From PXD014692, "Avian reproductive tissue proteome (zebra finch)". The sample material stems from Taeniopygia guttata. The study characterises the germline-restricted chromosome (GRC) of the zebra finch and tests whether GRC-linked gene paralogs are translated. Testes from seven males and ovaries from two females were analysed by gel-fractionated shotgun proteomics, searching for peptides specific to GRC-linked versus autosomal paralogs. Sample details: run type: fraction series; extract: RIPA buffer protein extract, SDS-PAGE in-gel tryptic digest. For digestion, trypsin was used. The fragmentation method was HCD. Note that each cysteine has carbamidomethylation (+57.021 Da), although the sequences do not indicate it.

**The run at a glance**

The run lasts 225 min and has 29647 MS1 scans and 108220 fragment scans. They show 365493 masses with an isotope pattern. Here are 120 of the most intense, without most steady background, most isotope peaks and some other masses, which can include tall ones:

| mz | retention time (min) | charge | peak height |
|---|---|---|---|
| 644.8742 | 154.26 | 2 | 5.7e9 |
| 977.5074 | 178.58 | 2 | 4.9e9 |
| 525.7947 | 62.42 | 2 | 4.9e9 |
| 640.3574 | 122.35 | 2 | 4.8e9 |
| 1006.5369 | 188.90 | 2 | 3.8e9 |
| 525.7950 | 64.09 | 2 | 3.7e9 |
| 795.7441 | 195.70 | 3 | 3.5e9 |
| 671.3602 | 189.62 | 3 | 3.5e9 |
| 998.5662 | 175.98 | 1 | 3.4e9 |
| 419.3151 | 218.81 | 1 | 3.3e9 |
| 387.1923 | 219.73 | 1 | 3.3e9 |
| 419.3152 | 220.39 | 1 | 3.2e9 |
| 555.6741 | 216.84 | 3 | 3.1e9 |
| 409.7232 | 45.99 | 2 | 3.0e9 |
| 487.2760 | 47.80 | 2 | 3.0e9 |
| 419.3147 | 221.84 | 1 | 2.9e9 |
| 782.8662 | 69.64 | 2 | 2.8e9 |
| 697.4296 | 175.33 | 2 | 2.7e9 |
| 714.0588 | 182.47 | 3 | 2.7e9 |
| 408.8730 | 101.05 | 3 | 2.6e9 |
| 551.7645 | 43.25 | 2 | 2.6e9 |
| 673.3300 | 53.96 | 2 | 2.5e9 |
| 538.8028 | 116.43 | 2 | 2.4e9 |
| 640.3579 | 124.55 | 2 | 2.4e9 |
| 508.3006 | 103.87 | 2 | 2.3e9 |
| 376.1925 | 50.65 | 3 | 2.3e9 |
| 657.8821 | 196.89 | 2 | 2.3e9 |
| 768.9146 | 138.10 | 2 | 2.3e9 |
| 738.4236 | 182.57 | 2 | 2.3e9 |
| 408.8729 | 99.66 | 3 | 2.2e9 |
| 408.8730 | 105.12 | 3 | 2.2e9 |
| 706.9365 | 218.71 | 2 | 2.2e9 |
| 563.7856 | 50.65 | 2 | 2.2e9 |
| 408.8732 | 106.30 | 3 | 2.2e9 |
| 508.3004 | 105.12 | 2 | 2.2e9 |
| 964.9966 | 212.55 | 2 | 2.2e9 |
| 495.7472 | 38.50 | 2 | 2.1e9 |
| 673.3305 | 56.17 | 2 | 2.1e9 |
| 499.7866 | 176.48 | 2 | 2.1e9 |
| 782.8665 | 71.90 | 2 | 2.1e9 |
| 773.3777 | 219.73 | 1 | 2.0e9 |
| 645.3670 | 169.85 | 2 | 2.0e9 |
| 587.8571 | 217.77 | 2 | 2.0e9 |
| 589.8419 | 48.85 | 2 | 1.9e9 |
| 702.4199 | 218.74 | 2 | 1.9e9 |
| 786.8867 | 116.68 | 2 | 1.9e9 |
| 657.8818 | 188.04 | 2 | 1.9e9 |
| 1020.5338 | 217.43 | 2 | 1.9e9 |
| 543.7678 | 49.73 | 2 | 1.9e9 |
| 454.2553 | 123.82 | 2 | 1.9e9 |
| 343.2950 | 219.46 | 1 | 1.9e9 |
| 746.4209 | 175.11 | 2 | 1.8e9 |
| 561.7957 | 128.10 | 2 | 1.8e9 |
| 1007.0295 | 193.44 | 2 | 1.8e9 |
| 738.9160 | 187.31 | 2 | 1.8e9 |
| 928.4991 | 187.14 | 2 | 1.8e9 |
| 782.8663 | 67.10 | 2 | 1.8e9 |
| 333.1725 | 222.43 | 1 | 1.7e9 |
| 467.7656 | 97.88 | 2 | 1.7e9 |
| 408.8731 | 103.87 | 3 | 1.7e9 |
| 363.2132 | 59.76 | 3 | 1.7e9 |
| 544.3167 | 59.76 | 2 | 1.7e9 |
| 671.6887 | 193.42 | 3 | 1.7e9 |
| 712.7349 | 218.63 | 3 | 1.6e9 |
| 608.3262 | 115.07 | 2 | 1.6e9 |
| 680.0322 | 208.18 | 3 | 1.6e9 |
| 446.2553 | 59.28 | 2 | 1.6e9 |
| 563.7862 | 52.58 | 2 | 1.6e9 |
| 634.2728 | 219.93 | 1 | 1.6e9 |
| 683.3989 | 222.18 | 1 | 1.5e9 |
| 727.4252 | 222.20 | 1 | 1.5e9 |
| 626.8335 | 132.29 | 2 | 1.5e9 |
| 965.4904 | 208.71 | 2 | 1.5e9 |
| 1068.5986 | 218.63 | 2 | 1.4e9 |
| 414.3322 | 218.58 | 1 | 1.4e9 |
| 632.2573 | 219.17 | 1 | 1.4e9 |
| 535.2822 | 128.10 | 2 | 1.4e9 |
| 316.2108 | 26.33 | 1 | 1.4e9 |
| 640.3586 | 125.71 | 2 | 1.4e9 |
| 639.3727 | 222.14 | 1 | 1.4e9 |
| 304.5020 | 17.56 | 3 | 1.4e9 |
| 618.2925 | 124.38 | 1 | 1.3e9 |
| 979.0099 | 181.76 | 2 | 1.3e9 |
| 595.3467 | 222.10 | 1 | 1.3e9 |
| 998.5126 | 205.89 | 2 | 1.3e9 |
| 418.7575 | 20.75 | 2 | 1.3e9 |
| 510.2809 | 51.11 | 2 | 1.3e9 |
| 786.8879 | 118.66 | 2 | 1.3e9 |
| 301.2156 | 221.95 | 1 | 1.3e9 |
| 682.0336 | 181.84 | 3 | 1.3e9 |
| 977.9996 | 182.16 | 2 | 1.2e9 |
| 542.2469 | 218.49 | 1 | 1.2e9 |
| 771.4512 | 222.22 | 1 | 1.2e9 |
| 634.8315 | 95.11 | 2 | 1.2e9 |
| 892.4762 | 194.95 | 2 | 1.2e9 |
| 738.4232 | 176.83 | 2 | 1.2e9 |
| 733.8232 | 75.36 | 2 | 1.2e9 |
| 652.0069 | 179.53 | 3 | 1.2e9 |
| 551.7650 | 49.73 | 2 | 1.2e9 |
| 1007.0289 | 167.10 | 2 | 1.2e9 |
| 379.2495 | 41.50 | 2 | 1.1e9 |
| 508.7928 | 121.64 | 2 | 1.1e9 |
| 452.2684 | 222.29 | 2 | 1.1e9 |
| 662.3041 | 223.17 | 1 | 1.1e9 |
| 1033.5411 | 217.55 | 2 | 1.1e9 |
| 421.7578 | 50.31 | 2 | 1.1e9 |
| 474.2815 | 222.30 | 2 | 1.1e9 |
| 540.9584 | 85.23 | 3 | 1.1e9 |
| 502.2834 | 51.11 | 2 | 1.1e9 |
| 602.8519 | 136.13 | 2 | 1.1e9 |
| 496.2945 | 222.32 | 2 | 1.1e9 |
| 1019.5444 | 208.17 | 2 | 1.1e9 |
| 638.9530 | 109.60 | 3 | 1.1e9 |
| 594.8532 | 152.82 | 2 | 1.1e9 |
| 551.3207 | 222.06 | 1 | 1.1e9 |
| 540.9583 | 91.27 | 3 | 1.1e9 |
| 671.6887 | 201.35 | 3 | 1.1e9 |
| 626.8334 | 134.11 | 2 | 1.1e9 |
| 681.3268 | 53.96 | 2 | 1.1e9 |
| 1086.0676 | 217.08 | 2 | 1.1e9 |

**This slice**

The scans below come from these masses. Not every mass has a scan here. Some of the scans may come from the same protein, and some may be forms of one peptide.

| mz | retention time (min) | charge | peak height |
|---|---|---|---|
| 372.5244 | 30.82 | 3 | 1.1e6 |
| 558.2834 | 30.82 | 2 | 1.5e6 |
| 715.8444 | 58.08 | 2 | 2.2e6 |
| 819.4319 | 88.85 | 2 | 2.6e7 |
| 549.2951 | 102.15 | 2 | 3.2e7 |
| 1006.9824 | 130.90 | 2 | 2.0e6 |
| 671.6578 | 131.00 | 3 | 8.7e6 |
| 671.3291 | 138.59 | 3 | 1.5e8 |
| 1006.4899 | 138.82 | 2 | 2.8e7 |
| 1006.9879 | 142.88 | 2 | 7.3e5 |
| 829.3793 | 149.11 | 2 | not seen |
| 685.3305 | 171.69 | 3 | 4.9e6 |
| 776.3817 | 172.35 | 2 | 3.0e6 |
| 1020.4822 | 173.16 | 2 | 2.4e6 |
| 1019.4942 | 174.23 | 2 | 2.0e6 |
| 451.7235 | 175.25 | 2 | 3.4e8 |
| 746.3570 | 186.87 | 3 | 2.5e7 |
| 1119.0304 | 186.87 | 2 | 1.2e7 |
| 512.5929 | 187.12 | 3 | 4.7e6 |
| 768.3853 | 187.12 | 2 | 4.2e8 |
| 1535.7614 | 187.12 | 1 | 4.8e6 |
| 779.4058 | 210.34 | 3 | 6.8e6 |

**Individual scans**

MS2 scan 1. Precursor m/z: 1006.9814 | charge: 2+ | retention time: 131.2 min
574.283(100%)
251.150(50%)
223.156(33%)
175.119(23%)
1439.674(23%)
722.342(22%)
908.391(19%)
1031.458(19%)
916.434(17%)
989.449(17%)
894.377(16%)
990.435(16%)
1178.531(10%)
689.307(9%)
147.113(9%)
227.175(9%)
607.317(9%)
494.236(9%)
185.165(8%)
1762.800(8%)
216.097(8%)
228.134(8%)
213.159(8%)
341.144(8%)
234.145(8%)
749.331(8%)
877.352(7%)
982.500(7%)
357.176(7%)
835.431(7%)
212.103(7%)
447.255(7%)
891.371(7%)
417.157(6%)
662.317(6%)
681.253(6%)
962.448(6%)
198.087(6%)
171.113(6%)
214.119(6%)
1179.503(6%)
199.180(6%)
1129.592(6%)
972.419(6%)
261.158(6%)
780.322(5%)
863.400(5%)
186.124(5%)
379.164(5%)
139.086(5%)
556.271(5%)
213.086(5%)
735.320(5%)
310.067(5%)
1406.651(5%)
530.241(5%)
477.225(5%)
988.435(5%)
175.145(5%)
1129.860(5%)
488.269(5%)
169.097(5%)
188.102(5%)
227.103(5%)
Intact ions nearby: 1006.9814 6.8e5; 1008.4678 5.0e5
Peak identities:
574.28 → y5
251.15 → b2
223.16 → a2
1439.67 → b12
722.34 → b6
1031.46 → y9
916.43 → y8
1178.53 → y10
689.31 → y6
147.11 → y1
607.32 → b5
494.24 → b4
1762.80 → y15
228.13 → int LN
341.14 → int PNE
234.15 → y2
982.50 → b8
357.18 → int LNE
835.43 → b7
212.10 → int PN
261.16 → int LF
556.27 → y5-18
213.09 → int DP
1406.65 → y12
477.23 → y4
Interpretation: HLNEIDLFN(+0.98)NIDPNESK
How sure: very likely
Runners-up: none close

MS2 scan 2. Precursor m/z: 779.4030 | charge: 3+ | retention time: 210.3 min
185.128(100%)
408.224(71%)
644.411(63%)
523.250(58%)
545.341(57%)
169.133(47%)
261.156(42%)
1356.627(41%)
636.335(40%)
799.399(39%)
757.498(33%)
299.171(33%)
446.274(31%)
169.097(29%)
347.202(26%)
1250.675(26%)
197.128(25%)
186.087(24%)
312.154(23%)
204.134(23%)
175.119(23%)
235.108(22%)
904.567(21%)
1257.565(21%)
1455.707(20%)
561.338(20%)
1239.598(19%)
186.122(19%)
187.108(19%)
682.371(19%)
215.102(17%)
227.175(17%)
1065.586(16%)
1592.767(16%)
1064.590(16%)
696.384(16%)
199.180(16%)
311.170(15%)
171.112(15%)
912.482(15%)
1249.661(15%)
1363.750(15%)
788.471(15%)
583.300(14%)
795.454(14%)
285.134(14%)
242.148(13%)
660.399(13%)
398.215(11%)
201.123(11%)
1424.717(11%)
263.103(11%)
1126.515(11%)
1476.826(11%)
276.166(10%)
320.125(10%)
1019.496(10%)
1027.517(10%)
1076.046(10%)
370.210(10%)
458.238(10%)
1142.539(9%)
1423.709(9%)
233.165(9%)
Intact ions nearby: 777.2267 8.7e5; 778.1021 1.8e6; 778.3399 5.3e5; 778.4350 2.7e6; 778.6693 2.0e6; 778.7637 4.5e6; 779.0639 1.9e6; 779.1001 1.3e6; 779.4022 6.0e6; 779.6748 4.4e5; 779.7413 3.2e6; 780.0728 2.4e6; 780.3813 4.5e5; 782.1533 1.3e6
Peak identities:
185.13 → b2
408.22 → y4
523.25 → y5
261.16 → y3
1356.63 → y12
636.34 → y6
799.40 → y7
299.17 → int IGQ
204.13 → y2
1257.57 → y11
1455.71 → y13
186.12 → y2-18
187.11 → y2-17
1592.77 → y14
912.48 → y8
242.15 → int AIG
398.22 → int IFH
1424.72 → b13 M+1
320.13 → int DFG
1019.50 → y18^2
1027.52 → y9
1076.05 → y19^2
370.21 → int AIGQ
1142.54 → y10
1423.71 → b13
Interpretation: IAIGQIFHVVDDDLYIDFGGK selected as M+1
How sure: near certain
Runners-up: none close

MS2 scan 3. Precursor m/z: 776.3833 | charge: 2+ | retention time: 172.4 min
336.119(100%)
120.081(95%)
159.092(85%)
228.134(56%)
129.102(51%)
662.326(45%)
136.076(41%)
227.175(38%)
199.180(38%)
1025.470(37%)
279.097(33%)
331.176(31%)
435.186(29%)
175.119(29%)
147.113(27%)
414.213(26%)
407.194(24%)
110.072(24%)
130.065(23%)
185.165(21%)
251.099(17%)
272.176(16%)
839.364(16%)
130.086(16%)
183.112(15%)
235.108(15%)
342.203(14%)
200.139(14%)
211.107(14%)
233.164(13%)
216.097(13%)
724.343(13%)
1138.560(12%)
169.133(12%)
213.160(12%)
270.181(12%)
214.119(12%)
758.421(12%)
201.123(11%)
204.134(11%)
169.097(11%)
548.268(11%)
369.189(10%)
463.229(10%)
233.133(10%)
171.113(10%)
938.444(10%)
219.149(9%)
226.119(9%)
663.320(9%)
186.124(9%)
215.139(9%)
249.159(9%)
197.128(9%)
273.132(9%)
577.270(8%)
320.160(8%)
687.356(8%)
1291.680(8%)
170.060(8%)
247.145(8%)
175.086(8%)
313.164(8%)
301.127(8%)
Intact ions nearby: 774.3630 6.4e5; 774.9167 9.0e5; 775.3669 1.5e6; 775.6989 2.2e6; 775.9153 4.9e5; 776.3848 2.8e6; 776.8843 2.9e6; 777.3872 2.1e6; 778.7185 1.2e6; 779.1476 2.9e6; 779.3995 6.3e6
Peak identities:
120.08 → Imm-F
159.09 → Imm-W
228.13 → b2
129.10 → y1-18
1025.47 → y8
331.18 → y2-18
147.11 → y1
414.21 → b3
839.36 → y6
130.09 → y1-17
200.14 → a2
211.11 → b2-17
724.34 → y5
1138.56 → y9
463.23 → y3
938.44 → y7
577.27 → y4
Interpretation: LNWLSVDFNNW(+15.99)K
How sure: likely
Runners-up: none close

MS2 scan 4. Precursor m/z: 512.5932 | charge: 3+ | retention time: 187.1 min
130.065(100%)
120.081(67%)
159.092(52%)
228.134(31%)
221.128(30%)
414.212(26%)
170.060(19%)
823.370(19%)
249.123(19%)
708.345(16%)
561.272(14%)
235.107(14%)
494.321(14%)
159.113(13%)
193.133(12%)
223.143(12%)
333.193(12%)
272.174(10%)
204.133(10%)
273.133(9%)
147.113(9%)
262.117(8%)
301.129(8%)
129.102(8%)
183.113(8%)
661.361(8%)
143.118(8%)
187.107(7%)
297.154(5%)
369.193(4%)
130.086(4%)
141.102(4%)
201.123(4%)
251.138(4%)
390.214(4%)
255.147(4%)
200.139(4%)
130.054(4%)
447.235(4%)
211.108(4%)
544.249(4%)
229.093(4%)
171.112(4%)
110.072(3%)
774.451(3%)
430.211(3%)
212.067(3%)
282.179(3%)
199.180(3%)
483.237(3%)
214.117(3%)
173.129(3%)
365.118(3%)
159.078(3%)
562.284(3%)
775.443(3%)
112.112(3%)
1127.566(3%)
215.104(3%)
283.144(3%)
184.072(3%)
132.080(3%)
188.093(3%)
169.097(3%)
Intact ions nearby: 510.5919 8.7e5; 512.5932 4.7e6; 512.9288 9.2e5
Peak identities:
120.08 → Imm-F
159.09 → Imm-W
228.13 → b2
414.21 → b3
823.37 → y6
708.35 → y5
561.27 → y4
333.19 → y2
147.11 → y1
129.10 → y1-18
130.09 → y1-17
200.14 → a2
447.24 → y3
211.11 → b2-17
544.25 → y4-17
430.21 → y3-17
Interpretation: LNWLSVDFNNWK
How sure: near certain
Runners-up: none close

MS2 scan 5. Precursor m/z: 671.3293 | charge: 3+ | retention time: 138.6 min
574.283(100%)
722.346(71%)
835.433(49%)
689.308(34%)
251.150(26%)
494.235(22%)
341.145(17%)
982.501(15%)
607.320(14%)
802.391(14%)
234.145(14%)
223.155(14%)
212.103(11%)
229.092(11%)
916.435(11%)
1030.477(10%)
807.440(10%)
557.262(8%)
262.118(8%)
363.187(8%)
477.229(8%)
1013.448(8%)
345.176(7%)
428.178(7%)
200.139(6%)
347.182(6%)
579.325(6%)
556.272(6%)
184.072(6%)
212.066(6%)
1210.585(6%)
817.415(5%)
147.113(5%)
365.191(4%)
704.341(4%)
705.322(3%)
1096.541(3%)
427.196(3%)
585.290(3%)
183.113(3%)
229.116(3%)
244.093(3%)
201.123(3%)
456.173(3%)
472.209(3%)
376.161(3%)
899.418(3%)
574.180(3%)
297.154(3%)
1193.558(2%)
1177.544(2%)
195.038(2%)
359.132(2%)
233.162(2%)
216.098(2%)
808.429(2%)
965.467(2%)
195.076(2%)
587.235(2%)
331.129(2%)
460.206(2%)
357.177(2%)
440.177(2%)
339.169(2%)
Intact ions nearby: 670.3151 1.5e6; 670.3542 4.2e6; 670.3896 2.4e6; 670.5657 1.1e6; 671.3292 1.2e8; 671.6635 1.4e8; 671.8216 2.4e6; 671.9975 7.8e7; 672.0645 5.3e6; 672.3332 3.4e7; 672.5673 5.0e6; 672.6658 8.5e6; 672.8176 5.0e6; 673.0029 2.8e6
Against scan 1, this peptide measures about 0.98 Da lighter. Recurring here: scan 1's b7, b8, y1, y2, y4, y5, y6 and y8. Moved by the same mass: that scan's y9 to 1030.48, y10 to 1177.54.
Peak identities:
574.28 → y5
722.35 → b6
835.43 → b7
689.31 → y6
251.15 → b2
494.24 → b4
341.15 → int PNE
982.50 → b8
607.32 → b5
802.39 → y7
234.15 → y2
223.16 → a2
212.10 → int PN
229.09 → int NN
916.44 → y8
1030.48 → y9
807.44 → a7
557.26 → y5-17
262.12 → int FN
363.19 → y3
477.23 → y4
1013.45 → y9-17
345.18 → y3-18
428.18 → int PNES
347.18 → b3-18
579.33 → a5
556.27 → y5-18
1210.59 → b10
817.42 → b7-18
147.11 → y1
365.19 → b3
704.34 → b6-18
705.32 → b6-17
1096.54 → b9
229.12 → int ID
244.09 → int NE
201.12 → int ID-28
456.17 → int DPNE
376.16 → int FNN
899.42 → y8-17
1193.56 → b10-17
1177.54 → y10
216.10 → int NE-28
965.47 → b8-17
460.21 → y4-17
357.18 → int LNE
339.17 → int LNE-18
Interpretation: HLNEIDLFNNIDPNESK
How sure: near certain
Runners-up: none close

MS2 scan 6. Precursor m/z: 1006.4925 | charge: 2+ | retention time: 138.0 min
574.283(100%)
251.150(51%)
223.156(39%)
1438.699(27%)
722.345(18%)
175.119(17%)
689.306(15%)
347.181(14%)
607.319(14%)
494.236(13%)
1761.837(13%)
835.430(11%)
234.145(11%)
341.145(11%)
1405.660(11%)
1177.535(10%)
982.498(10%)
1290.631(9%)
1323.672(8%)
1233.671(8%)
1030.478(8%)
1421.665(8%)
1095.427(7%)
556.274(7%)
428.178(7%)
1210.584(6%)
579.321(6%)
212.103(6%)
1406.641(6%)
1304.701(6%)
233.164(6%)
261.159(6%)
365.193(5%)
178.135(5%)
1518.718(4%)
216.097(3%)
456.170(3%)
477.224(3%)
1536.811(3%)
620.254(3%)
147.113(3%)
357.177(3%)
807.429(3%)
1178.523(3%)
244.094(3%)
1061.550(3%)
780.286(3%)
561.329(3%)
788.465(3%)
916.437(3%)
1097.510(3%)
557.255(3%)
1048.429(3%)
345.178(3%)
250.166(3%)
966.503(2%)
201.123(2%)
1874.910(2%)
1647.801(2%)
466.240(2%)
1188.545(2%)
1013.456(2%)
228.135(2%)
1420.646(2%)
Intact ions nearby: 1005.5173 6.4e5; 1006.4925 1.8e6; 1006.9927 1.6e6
Same neutral mass as scan 5, in a different charge state. Shared peaks include that scan's b8, b10, y1, y2, y5, y6, y8 and y9.
Peak identities:
574.28 → y5
251.15 → b2
223.16 → a2
1438.70 → b12
722.35 → b6
689.31 → y6
347.18 → b3-18
607.32 → b5
494.24 → b4
1761.84 → y15
835.43 → b7
234.15 → y2
341.15 → int PNE
1405.66 → y12
982.50 → b8
1290.63 → y11
1323.67 → b11
1030.48 → y9
1421.67 → b12-17
556.27 → y5-18
428.18 → int PNES
1210.58 → b10
579.32 → a5
212.10 → int PN
233.16 → int LF-28
261.16 → int LF
365.19 → b3
216.10 → int NE-28
456.17 → int DPNE
147.11 → y1
357.18 → int LNE
244.09 → int NE
916.44 → y8
557.26 → y5-17
345.18 → y3-18
1874.91 → y16
466.24 → a4
1013.46 → y9-17
228.14 → int LN
Interpretation: HLNEIDLFNNIDPNESK
How sure: near certain
Runners-up: none close

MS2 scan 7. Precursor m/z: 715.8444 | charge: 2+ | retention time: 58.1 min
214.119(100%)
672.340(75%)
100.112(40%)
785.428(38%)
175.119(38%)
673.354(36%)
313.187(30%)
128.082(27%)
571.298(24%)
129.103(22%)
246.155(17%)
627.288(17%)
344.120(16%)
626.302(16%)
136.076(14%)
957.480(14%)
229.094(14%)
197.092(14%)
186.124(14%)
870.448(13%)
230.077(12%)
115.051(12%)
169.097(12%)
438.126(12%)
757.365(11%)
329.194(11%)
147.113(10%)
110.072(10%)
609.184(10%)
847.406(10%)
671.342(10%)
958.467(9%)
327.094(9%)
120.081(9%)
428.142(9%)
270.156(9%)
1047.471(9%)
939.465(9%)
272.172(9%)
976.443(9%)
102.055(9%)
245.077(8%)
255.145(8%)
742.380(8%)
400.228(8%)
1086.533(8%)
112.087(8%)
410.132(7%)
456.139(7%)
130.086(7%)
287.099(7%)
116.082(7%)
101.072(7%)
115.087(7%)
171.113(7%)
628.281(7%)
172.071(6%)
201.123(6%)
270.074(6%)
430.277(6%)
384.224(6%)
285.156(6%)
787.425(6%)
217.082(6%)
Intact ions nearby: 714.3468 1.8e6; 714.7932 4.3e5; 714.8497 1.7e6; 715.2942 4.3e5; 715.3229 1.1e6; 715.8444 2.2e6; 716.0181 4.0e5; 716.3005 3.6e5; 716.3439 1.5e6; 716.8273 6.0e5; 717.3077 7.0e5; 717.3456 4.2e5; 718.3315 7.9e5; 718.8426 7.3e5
Peak identities:
672.34 → b8
175.12 → y1
313.19 → int AQL
957.48 → y11
230.08 → int DGG
115.05 → b2
757.37 → y9
329.19 → y3
939.47 → y11-18
272.17 → y2
255.15 → y2-17
400.23 → y4
112.09 → Imm-R-17
287.10 → int DGGG
101.07 → Imm-Q
172.07 → b3
Interpretation: GGGTAQLSDGGGAAGPR selected as M+2
How sure: likely
Runners-up: GGGTAQ(+0.98)LSDGGGAAGPR selected as M+1 - long shot
A deamidated peptide is hard to tell from a heavier isotope of the unmodified one.

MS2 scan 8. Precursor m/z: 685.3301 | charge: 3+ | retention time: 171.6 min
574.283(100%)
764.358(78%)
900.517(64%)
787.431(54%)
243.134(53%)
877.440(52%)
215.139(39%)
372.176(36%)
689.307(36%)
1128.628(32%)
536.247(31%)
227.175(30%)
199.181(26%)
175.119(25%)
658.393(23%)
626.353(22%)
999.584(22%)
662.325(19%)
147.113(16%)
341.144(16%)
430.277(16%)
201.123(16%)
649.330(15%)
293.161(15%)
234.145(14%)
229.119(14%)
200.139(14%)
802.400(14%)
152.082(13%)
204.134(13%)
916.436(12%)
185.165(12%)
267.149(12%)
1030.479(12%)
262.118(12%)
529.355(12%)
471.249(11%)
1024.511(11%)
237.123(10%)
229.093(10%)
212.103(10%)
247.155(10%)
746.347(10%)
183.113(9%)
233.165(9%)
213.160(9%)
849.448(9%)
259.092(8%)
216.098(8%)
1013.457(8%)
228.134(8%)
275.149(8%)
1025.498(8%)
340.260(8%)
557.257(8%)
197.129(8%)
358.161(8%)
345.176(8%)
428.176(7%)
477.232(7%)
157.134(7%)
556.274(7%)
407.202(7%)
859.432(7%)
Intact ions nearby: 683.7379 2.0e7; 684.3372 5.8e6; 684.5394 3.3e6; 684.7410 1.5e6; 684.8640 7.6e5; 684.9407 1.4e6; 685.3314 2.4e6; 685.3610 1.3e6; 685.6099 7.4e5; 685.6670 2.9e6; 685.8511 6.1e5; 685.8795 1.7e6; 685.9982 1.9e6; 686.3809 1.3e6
Relative to scan 6, this peptide measures about 42.00 Da heavier. The peaks in common include scan 6's y1, y2, y5, y6, y8 and y9. Shifted by that mass: that scan's b3 to 407.20, b4 to 536.25, b5 to 649.33, b6 to 764.36, b7 to 877.44.
Peak identities:
574.28 → y5
764.36 → b6
877.44 → b7
689.31 → y6
536.25 → b4
147.11 → y1
341.14 → int PNE
649.33 → b5
293.16 → b2
234.15 → y2
802.40 → y7
152.08 → a1
916.44 → y8
1030.48 → y9
1024.51 → b8
746.35 → b6-18
849.45 → a7
1013.46 → y9-17
275.15 → b2-18
557.26 → y5-17
358.16 → int EID
345.18 → y3-18
428.18 → int PNES
477.23 → y4
556.27 → y5-18
407.20 → b3
859.43 → b7-18
Interpretation: (+42.01)-HLNEIDLFNNIDPNESK
How sure: likely
Runners-up: none close

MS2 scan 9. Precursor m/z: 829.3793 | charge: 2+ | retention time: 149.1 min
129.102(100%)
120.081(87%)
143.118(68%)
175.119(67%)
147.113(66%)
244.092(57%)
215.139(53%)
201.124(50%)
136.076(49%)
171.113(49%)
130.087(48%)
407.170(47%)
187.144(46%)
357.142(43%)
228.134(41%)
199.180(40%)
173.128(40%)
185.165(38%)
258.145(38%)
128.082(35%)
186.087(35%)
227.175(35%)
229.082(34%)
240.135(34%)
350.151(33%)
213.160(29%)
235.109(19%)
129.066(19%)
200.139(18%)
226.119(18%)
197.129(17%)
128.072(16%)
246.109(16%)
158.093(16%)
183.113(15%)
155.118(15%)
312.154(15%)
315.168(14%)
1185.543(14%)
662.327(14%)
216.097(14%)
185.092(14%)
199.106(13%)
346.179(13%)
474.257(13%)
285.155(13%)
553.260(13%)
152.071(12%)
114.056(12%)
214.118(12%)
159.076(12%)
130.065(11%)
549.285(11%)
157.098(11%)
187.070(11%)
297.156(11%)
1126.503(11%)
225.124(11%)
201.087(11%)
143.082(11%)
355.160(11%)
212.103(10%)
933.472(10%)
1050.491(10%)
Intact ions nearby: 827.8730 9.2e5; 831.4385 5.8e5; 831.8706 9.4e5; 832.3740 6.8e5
Peak identities: no ion series assigned
Interpretation: not identified

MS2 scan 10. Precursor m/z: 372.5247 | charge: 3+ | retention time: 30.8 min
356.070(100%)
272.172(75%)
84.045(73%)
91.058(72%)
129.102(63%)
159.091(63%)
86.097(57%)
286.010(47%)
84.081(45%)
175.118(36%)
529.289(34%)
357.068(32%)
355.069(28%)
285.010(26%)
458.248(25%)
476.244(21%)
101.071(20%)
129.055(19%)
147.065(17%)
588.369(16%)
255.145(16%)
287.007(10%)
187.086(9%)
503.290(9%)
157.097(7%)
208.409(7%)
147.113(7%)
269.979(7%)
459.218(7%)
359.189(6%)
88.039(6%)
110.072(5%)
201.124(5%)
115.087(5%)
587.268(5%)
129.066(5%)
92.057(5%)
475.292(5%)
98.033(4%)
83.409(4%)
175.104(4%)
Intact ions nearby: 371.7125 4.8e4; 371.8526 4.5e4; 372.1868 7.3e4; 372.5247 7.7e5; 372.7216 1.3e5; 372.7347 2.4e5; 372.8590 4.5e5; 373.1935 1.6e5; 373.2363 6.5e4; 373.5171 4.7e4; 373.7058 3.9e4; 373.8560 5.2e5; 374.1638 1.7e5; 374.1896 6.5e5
Peak identities:
272.17 → y2
84.05 → Imm-E-18
159.09 → Imm-W
84.08 → Imm-K-17
175.12 → y1
529.29 → y4
458.25 → y3
101.07 → Imm-Q
255.15 → y2-17
459.22 → b5
587.27 → b6
Interpretation: KGESGQAWPR
How sure: near certain
Runners-up: none close

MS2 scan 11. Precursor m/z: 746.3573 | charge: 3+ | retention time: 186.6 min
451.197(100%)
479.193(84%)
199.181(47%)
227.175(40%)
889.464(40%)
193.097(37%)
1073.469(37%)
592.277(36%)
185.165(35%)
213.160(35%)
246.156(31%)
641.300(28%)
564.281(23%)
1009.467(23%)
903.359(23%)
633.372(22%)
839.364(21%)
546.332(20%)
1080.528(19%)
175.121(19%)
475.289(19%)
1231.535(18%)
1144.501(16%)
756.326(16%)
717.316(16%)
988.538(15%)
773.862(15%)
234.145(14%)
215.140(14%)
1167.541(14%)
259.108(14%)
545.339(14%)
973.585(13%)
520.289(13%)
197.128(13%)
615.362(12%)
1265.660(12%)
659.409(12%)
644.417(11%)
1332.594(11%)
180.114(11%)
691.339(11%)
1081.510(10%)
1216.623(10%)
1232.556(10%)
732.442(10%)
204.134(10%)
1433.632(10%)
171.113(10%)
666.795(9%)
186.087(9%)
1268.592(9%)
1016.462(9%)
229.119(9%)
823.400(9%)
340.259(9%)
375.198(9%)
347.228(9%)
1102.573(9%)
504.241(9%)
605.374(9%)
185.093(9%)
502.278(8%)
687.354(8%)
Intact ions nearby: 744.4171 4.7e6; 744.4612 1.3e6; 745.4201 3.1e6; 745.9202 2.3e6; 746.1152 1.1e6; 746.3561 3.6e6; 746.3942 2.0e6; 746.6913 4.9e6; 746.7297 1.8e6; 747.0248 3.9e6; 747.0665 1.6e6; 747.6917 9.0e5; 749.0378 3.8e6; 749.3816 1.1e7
Peak identities:
451.20 → a4
479.19 → b4
1073.47 → y9
592.28 → b5
246.16 → y2
641.30 → y5
564.28 → a5
1009.47 → y9-64
903.36 → y7
839.36 → y7-64
175.12 → y1
1231.54 → y11
1144.50 → y10
756.33 → y6
717.32 → y13^2
773.86 → y14^2
1167.54 → y11-64
259.11 → b2
1332.59 → y12
691.34 → b6
1433.63 → y13
666.80 → y12^2
1268.59 → y12-64
823.40 → y15^2
375.20 → y3
504.24 → y4
Interpretation: (-17.03)-QFGYIVLTTSAGIM(+15.99)DHEEAR
How sure: near certain
Runners-up: none close

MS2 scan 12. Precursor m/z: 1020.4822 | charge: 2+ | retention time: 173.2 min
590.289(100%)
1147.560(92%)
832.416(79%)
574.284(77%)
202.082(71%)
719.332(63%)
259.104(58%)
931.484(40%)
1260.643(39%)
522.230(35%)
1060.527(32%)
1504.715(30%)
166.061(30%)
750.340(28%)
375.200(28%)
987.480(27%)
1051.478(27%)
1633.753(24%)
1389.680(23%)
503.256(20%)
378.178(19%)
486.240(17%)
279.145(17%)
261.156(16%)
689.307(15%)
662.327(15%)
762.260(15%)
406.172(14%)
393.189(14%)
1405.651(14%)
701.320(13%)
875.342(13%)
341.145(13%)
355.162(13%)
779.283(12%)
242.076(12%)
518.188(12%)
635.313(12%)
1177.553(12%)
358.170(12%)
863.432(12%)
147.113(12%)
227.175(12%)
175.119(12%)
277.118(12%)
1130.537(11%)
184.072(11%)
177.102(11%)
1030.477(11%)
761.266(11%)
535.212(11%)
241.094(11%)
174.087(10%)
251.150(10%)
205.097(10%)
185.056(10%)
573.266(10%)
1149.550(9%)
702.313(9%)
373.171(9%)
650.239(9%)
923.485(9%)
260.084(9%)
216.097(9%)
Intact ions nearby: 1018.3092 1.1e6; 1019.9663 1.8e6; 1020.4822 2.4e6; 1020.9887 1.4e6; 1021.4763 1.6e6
Against scan 6, this peptide measures about 27.98 Da heavier. Recurring here: scan 6's y1, y5, y6, y9 and y12. Moved by the same mass: that scan's b5 to 635.31, b6 to 750.34.
Peak identities:
574.28 → y5
522.23 → b4
166.06 → b1
750.34 → b6
375.20 → int LFN
279.15 → b2
689.31 → y6
393.19 → b3
1405.65 → y12
341.15 → int PNE
635.31 → b5
1177.55 → y10
863.43 → b7
147.11 → y1
1030.48 → y9
251.15 → a2
Interpretation: (+27.99)-HLNEIDLFNNIDPNESK
How sure: very likely
Runners-up: none close

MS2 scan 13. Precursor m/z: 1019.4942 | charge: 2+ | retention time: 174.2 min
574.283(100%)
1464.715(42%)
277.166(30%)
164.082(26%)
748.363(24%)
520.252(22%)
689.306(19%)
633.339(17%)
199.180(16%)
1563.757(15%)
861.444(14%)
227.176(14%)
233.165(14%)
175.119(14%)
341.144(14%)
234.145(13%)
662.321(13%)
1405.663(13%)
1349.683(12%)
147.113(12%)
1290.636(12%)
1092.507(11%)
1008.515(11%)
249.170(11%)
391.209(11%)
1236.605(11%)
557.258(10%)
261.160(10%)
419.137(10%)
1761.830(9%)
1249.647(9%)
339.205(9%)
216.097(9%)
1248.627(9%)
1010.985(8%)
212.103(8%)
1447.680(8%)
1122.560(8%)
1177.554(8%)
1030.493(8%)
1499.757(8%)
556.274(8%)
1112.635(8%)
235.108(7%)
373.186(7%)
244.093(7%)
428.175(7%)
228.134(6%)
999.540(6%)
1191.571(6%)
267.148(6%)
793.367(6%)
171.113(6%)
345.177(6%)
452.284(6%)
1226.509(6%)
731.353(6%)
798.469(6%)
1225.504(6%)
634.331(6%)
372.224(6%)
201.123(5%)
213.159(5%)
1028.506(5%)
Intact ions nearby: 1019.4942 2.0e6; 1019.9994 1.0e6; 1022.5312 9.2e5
Relative to scan 6, this peptide measures about 26.00 Da heavier. Recurring here: scan 6's y1, y2, y5, y6, y11, y12 and y15. Moved by the same mass: scan 6's b4 to 520.25, b6 to 748.36, b7 to 861.44, b8 to 1008.52, b10 to 1236.61.
Peak identities:
574.28 → y5
1464.72 → b12
277.17 → b2
164.08 → b1
748.36 → b6
520.25 → b4
689.31 → y6
633.34 → b5
861.44 → b7
233.17 → int LF-28
341.14 → int PNE
234.15 → y2
1405.66 → y12
1349.68 → b11
147.11 → y1
1290.64 → y11
1008.52 → b8
249.17 → a2
391.21 → b3
1236.61 → b10
557.26 → y5-17
261.16 → int LF
1761.83 → y15
216.10 → int NE-28
1010.99 → precursor-17^2
212.10 → int PN
1447.68 → b12-17
1122.56 → b9
1177.55 → y10
556.27 → y5-18
244.09 → int NE
428.18 → int PNES
228.13 → int LN
345.18 → y3-18
Interpretation: (+26.02)-HLNEIDLFNNIDPNESK
How sure: likely
Runners-up: none close

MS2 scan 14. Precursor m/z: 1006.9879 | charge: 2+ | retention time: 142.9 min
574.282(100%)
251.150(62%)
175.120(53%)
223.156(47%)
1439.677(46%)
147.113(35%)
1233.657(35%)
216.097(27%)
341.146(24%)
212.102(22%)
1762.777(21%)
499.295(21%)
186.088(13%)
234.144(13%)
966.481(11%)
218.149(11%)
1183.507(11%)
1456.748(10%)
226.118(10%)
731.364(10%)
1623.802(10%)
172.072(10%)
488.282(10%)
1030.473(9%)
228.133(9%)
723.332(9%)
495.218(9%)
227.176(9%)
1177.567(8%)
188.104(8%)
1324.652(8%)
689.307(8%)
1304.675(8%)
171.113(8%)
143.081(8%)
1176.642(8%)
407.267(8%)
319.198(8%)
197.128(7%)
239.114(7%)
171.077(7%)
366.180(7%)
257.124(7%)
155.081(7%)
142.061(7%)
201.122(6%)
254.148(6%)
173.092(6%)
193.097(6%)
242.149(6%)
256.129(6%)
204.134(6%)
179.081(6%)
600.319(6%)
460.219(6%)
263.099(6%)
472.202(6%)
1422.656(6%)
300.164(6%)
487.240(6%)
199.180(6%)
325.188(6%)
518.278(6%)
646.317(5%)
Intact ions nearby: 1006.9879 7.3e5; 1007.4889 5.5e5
Same precursor as scan 1, but 12 min later. A modification may sit on another residue here, which would move the fragments between the two sites. Recurring here: scan 1's b2, b12, y1, y2, y5 and y6.
Peak identities:
574.28 → y5
251.15 → b2
223.16 → a2
1439.68 → b12
147.11 → y1
341.15 → int PNE
212.10 → int PN
1762.78 → b15-17
234.14 → y2
1030.47 → y9
228.13 → int NI
723.33 → b6
495.22 → b4
1324.65 → b11
689.31 → y6
366.18 → b3
1422.66 → b12-17
Interpretation: HLN(+0.98)EIDLFNNIDPNESK
How sure: near certain
Runners-up: none close

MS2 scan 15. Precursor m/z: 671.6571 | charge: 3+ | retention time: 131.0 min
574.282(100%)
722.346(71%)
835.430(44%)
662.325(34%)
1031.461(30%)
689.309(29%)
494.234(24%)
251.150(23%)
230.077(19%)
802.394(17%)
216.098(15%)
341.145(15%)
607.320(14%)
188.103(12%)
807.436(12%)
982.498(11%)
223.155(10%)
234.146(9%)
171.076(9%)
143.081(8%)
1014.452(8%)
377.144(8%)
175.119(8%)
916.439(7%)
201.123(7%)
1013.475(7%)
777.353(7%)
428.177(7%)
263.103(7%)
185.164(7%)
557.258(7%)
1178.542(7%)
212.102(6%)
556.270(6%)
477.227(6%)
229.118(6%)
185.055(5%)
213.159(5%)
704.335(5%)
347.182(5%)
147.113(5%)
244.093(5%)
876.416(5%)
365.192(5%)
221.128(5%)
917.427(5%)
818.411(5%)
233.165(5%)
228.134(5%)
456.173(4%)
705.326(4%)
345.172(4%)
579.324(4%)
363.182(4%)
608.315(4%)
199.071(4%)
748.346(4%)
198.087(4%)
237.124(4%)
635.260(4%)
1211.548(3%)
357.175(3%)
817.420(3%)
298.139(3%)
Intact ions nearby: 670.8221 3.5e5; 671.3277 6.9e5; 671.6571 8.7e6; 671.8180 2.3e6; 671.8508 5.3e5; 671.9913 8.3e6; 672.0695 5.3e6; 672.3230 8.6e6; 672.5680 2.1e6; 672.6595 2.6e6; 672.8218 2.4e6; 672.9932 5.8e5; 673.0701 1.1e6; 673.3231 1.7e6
Same neutral mass as scan 1, in a different charge state and at about the same time. A modification may sit on another residue here, which would move the fragments between the two sites. The peaks in common include that scan's b8, y1, y2, y4, y5, y6, y9 and y10.
Peak identities:
574.28 → y5
722.35 → b6
835.43 → b7
1031.46 → y9
689.31 → y6
494.23 → b4
251.15 → b2
230.08 → int NN(+0.98)
802.39 → y7
216.10 → int NE-28
341.15 → int PNE
607.32 → b5
807.44 → a7
982.50 → b8
223.16 → a2
234.15 → y2
377.14 → int FNN(+0.98)
201.12 → int ID-28
428.18 → int PNES
557.26 → y5-17
1178.54 → y10
212.10 → int PN
556.27 → y5-18
477.23 → y4
229.12 → int ID
704.34 → b6-18
347.18 → b3-18
147.11 → y1
244.09 → int NE
365.19 → b3
917.43 → y8
818.41 → b7-17
228.13 → int LN
456.17 → int DPNE
705.33 → b6-17
345.17 → y3-18
579.32 → a5
357.18 → int LNE
817.42 → b7-18
Interpretation: HLNEIDLFNN(+0.98)IDPNESK
How sure: toss-up
Runners-up: HLNEIDLFN(+0.98)NIDPNESK - long shot
The fragments leave the site open.

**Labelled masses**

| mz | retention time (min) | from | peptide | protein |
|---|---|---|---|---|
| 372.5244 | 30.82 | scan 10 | KGESGQAWPR | PTGES3 |
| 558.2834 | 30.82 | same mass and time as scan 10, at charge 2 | KGESGQAWPR | PTGES3 |
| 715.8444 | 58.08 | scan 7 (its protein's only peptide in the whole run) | GGGTAQLSDGGGAAGPR selected as M+2 (uncertain) | Mitochondrial ribosomal protein S28 (A0A674HLP8) (rests on one peptide) |
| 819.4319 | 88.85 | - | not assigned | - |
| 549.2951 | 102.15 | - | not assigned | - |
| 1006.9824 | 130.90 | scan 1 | HLNEIDLFN(+0.98)NIDPNESK | PTGES3 |
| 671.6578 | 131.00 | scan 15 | HLNEIDLFNN(+0.98)IDPNESK (site uncertain) | PTGES3 |
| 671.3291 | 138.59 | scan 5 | HLNEIDLFNNIDPNESK | PTGES3 |
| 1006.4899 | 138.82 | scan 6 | HLNEIDLFNNIDPNESK | PTGES3 |
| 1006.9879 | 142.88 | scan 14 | HLN(+0.98)EIDLFNNIDPNESK | PTGES3 |
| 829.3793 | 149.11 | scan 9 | not assigned | - |
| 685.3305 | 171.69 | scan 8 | (+42.01)-HLNEIDLFNNIDPNESK (uncertain) | PTGES3, if the peptide is right |
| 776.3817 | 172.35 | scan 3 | LNWLSVDFNNW(+15.99)K (uncertain) | PTGES3, if the peptide is right |
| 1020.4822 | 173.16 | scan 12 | (+27.99)-HLNEIDLFNNIDPNESK | PTGES3 |
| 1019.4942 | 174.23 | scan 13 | (+26.02)-HLNEIDLFNNIDPNESK (uncertain) | PTGES3, if the peptide is right |
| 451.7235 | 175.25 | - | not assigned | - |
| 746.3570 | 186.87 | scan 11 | (-17.03)-QFGYIVLTTSAGIM(+15.99)DHEEAR | RPS15A |
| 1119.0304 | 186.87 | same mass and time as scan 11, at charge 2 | (-17.03)-QFGYIVLTTSAGIM(+15.99)DHEEAR | RPS15A |
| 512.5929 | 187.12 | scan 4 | LNWLSVDFNNWK | PTGES3 |
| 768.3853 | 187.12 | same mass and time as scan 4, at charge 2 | LNWLSVDFNNWK | PTGES3 |
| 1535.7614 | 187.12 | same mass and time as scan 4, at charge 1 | LNWLSVDFNNWK | PTGES3 |
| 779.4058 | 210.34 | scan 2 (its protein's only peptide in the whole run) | IAIGQIFHVVDDDLYIDFGGK selected as M+1 | Mitochondrial ribosomal protein S28 (A0A674HLP8) (rests on one peptide) |

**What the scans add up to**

- Scans 1, 4, 5, 6, 10, 12, 14 and 15: 3 peptides of Prostaglandin E synthase 3 (PTGES3, A0A674GN48). These scans cover residues 283-299, 313-322 and 330-341 of its 394 residues. Scans 3, 8 and 13 may belong here too.
- Scans 2 and 7: 2 peptides of Mitochondrial ribosomal protein S28 (A0A674HLP8). These scans cover residues 87-103 and 176-196 of its 259 residues.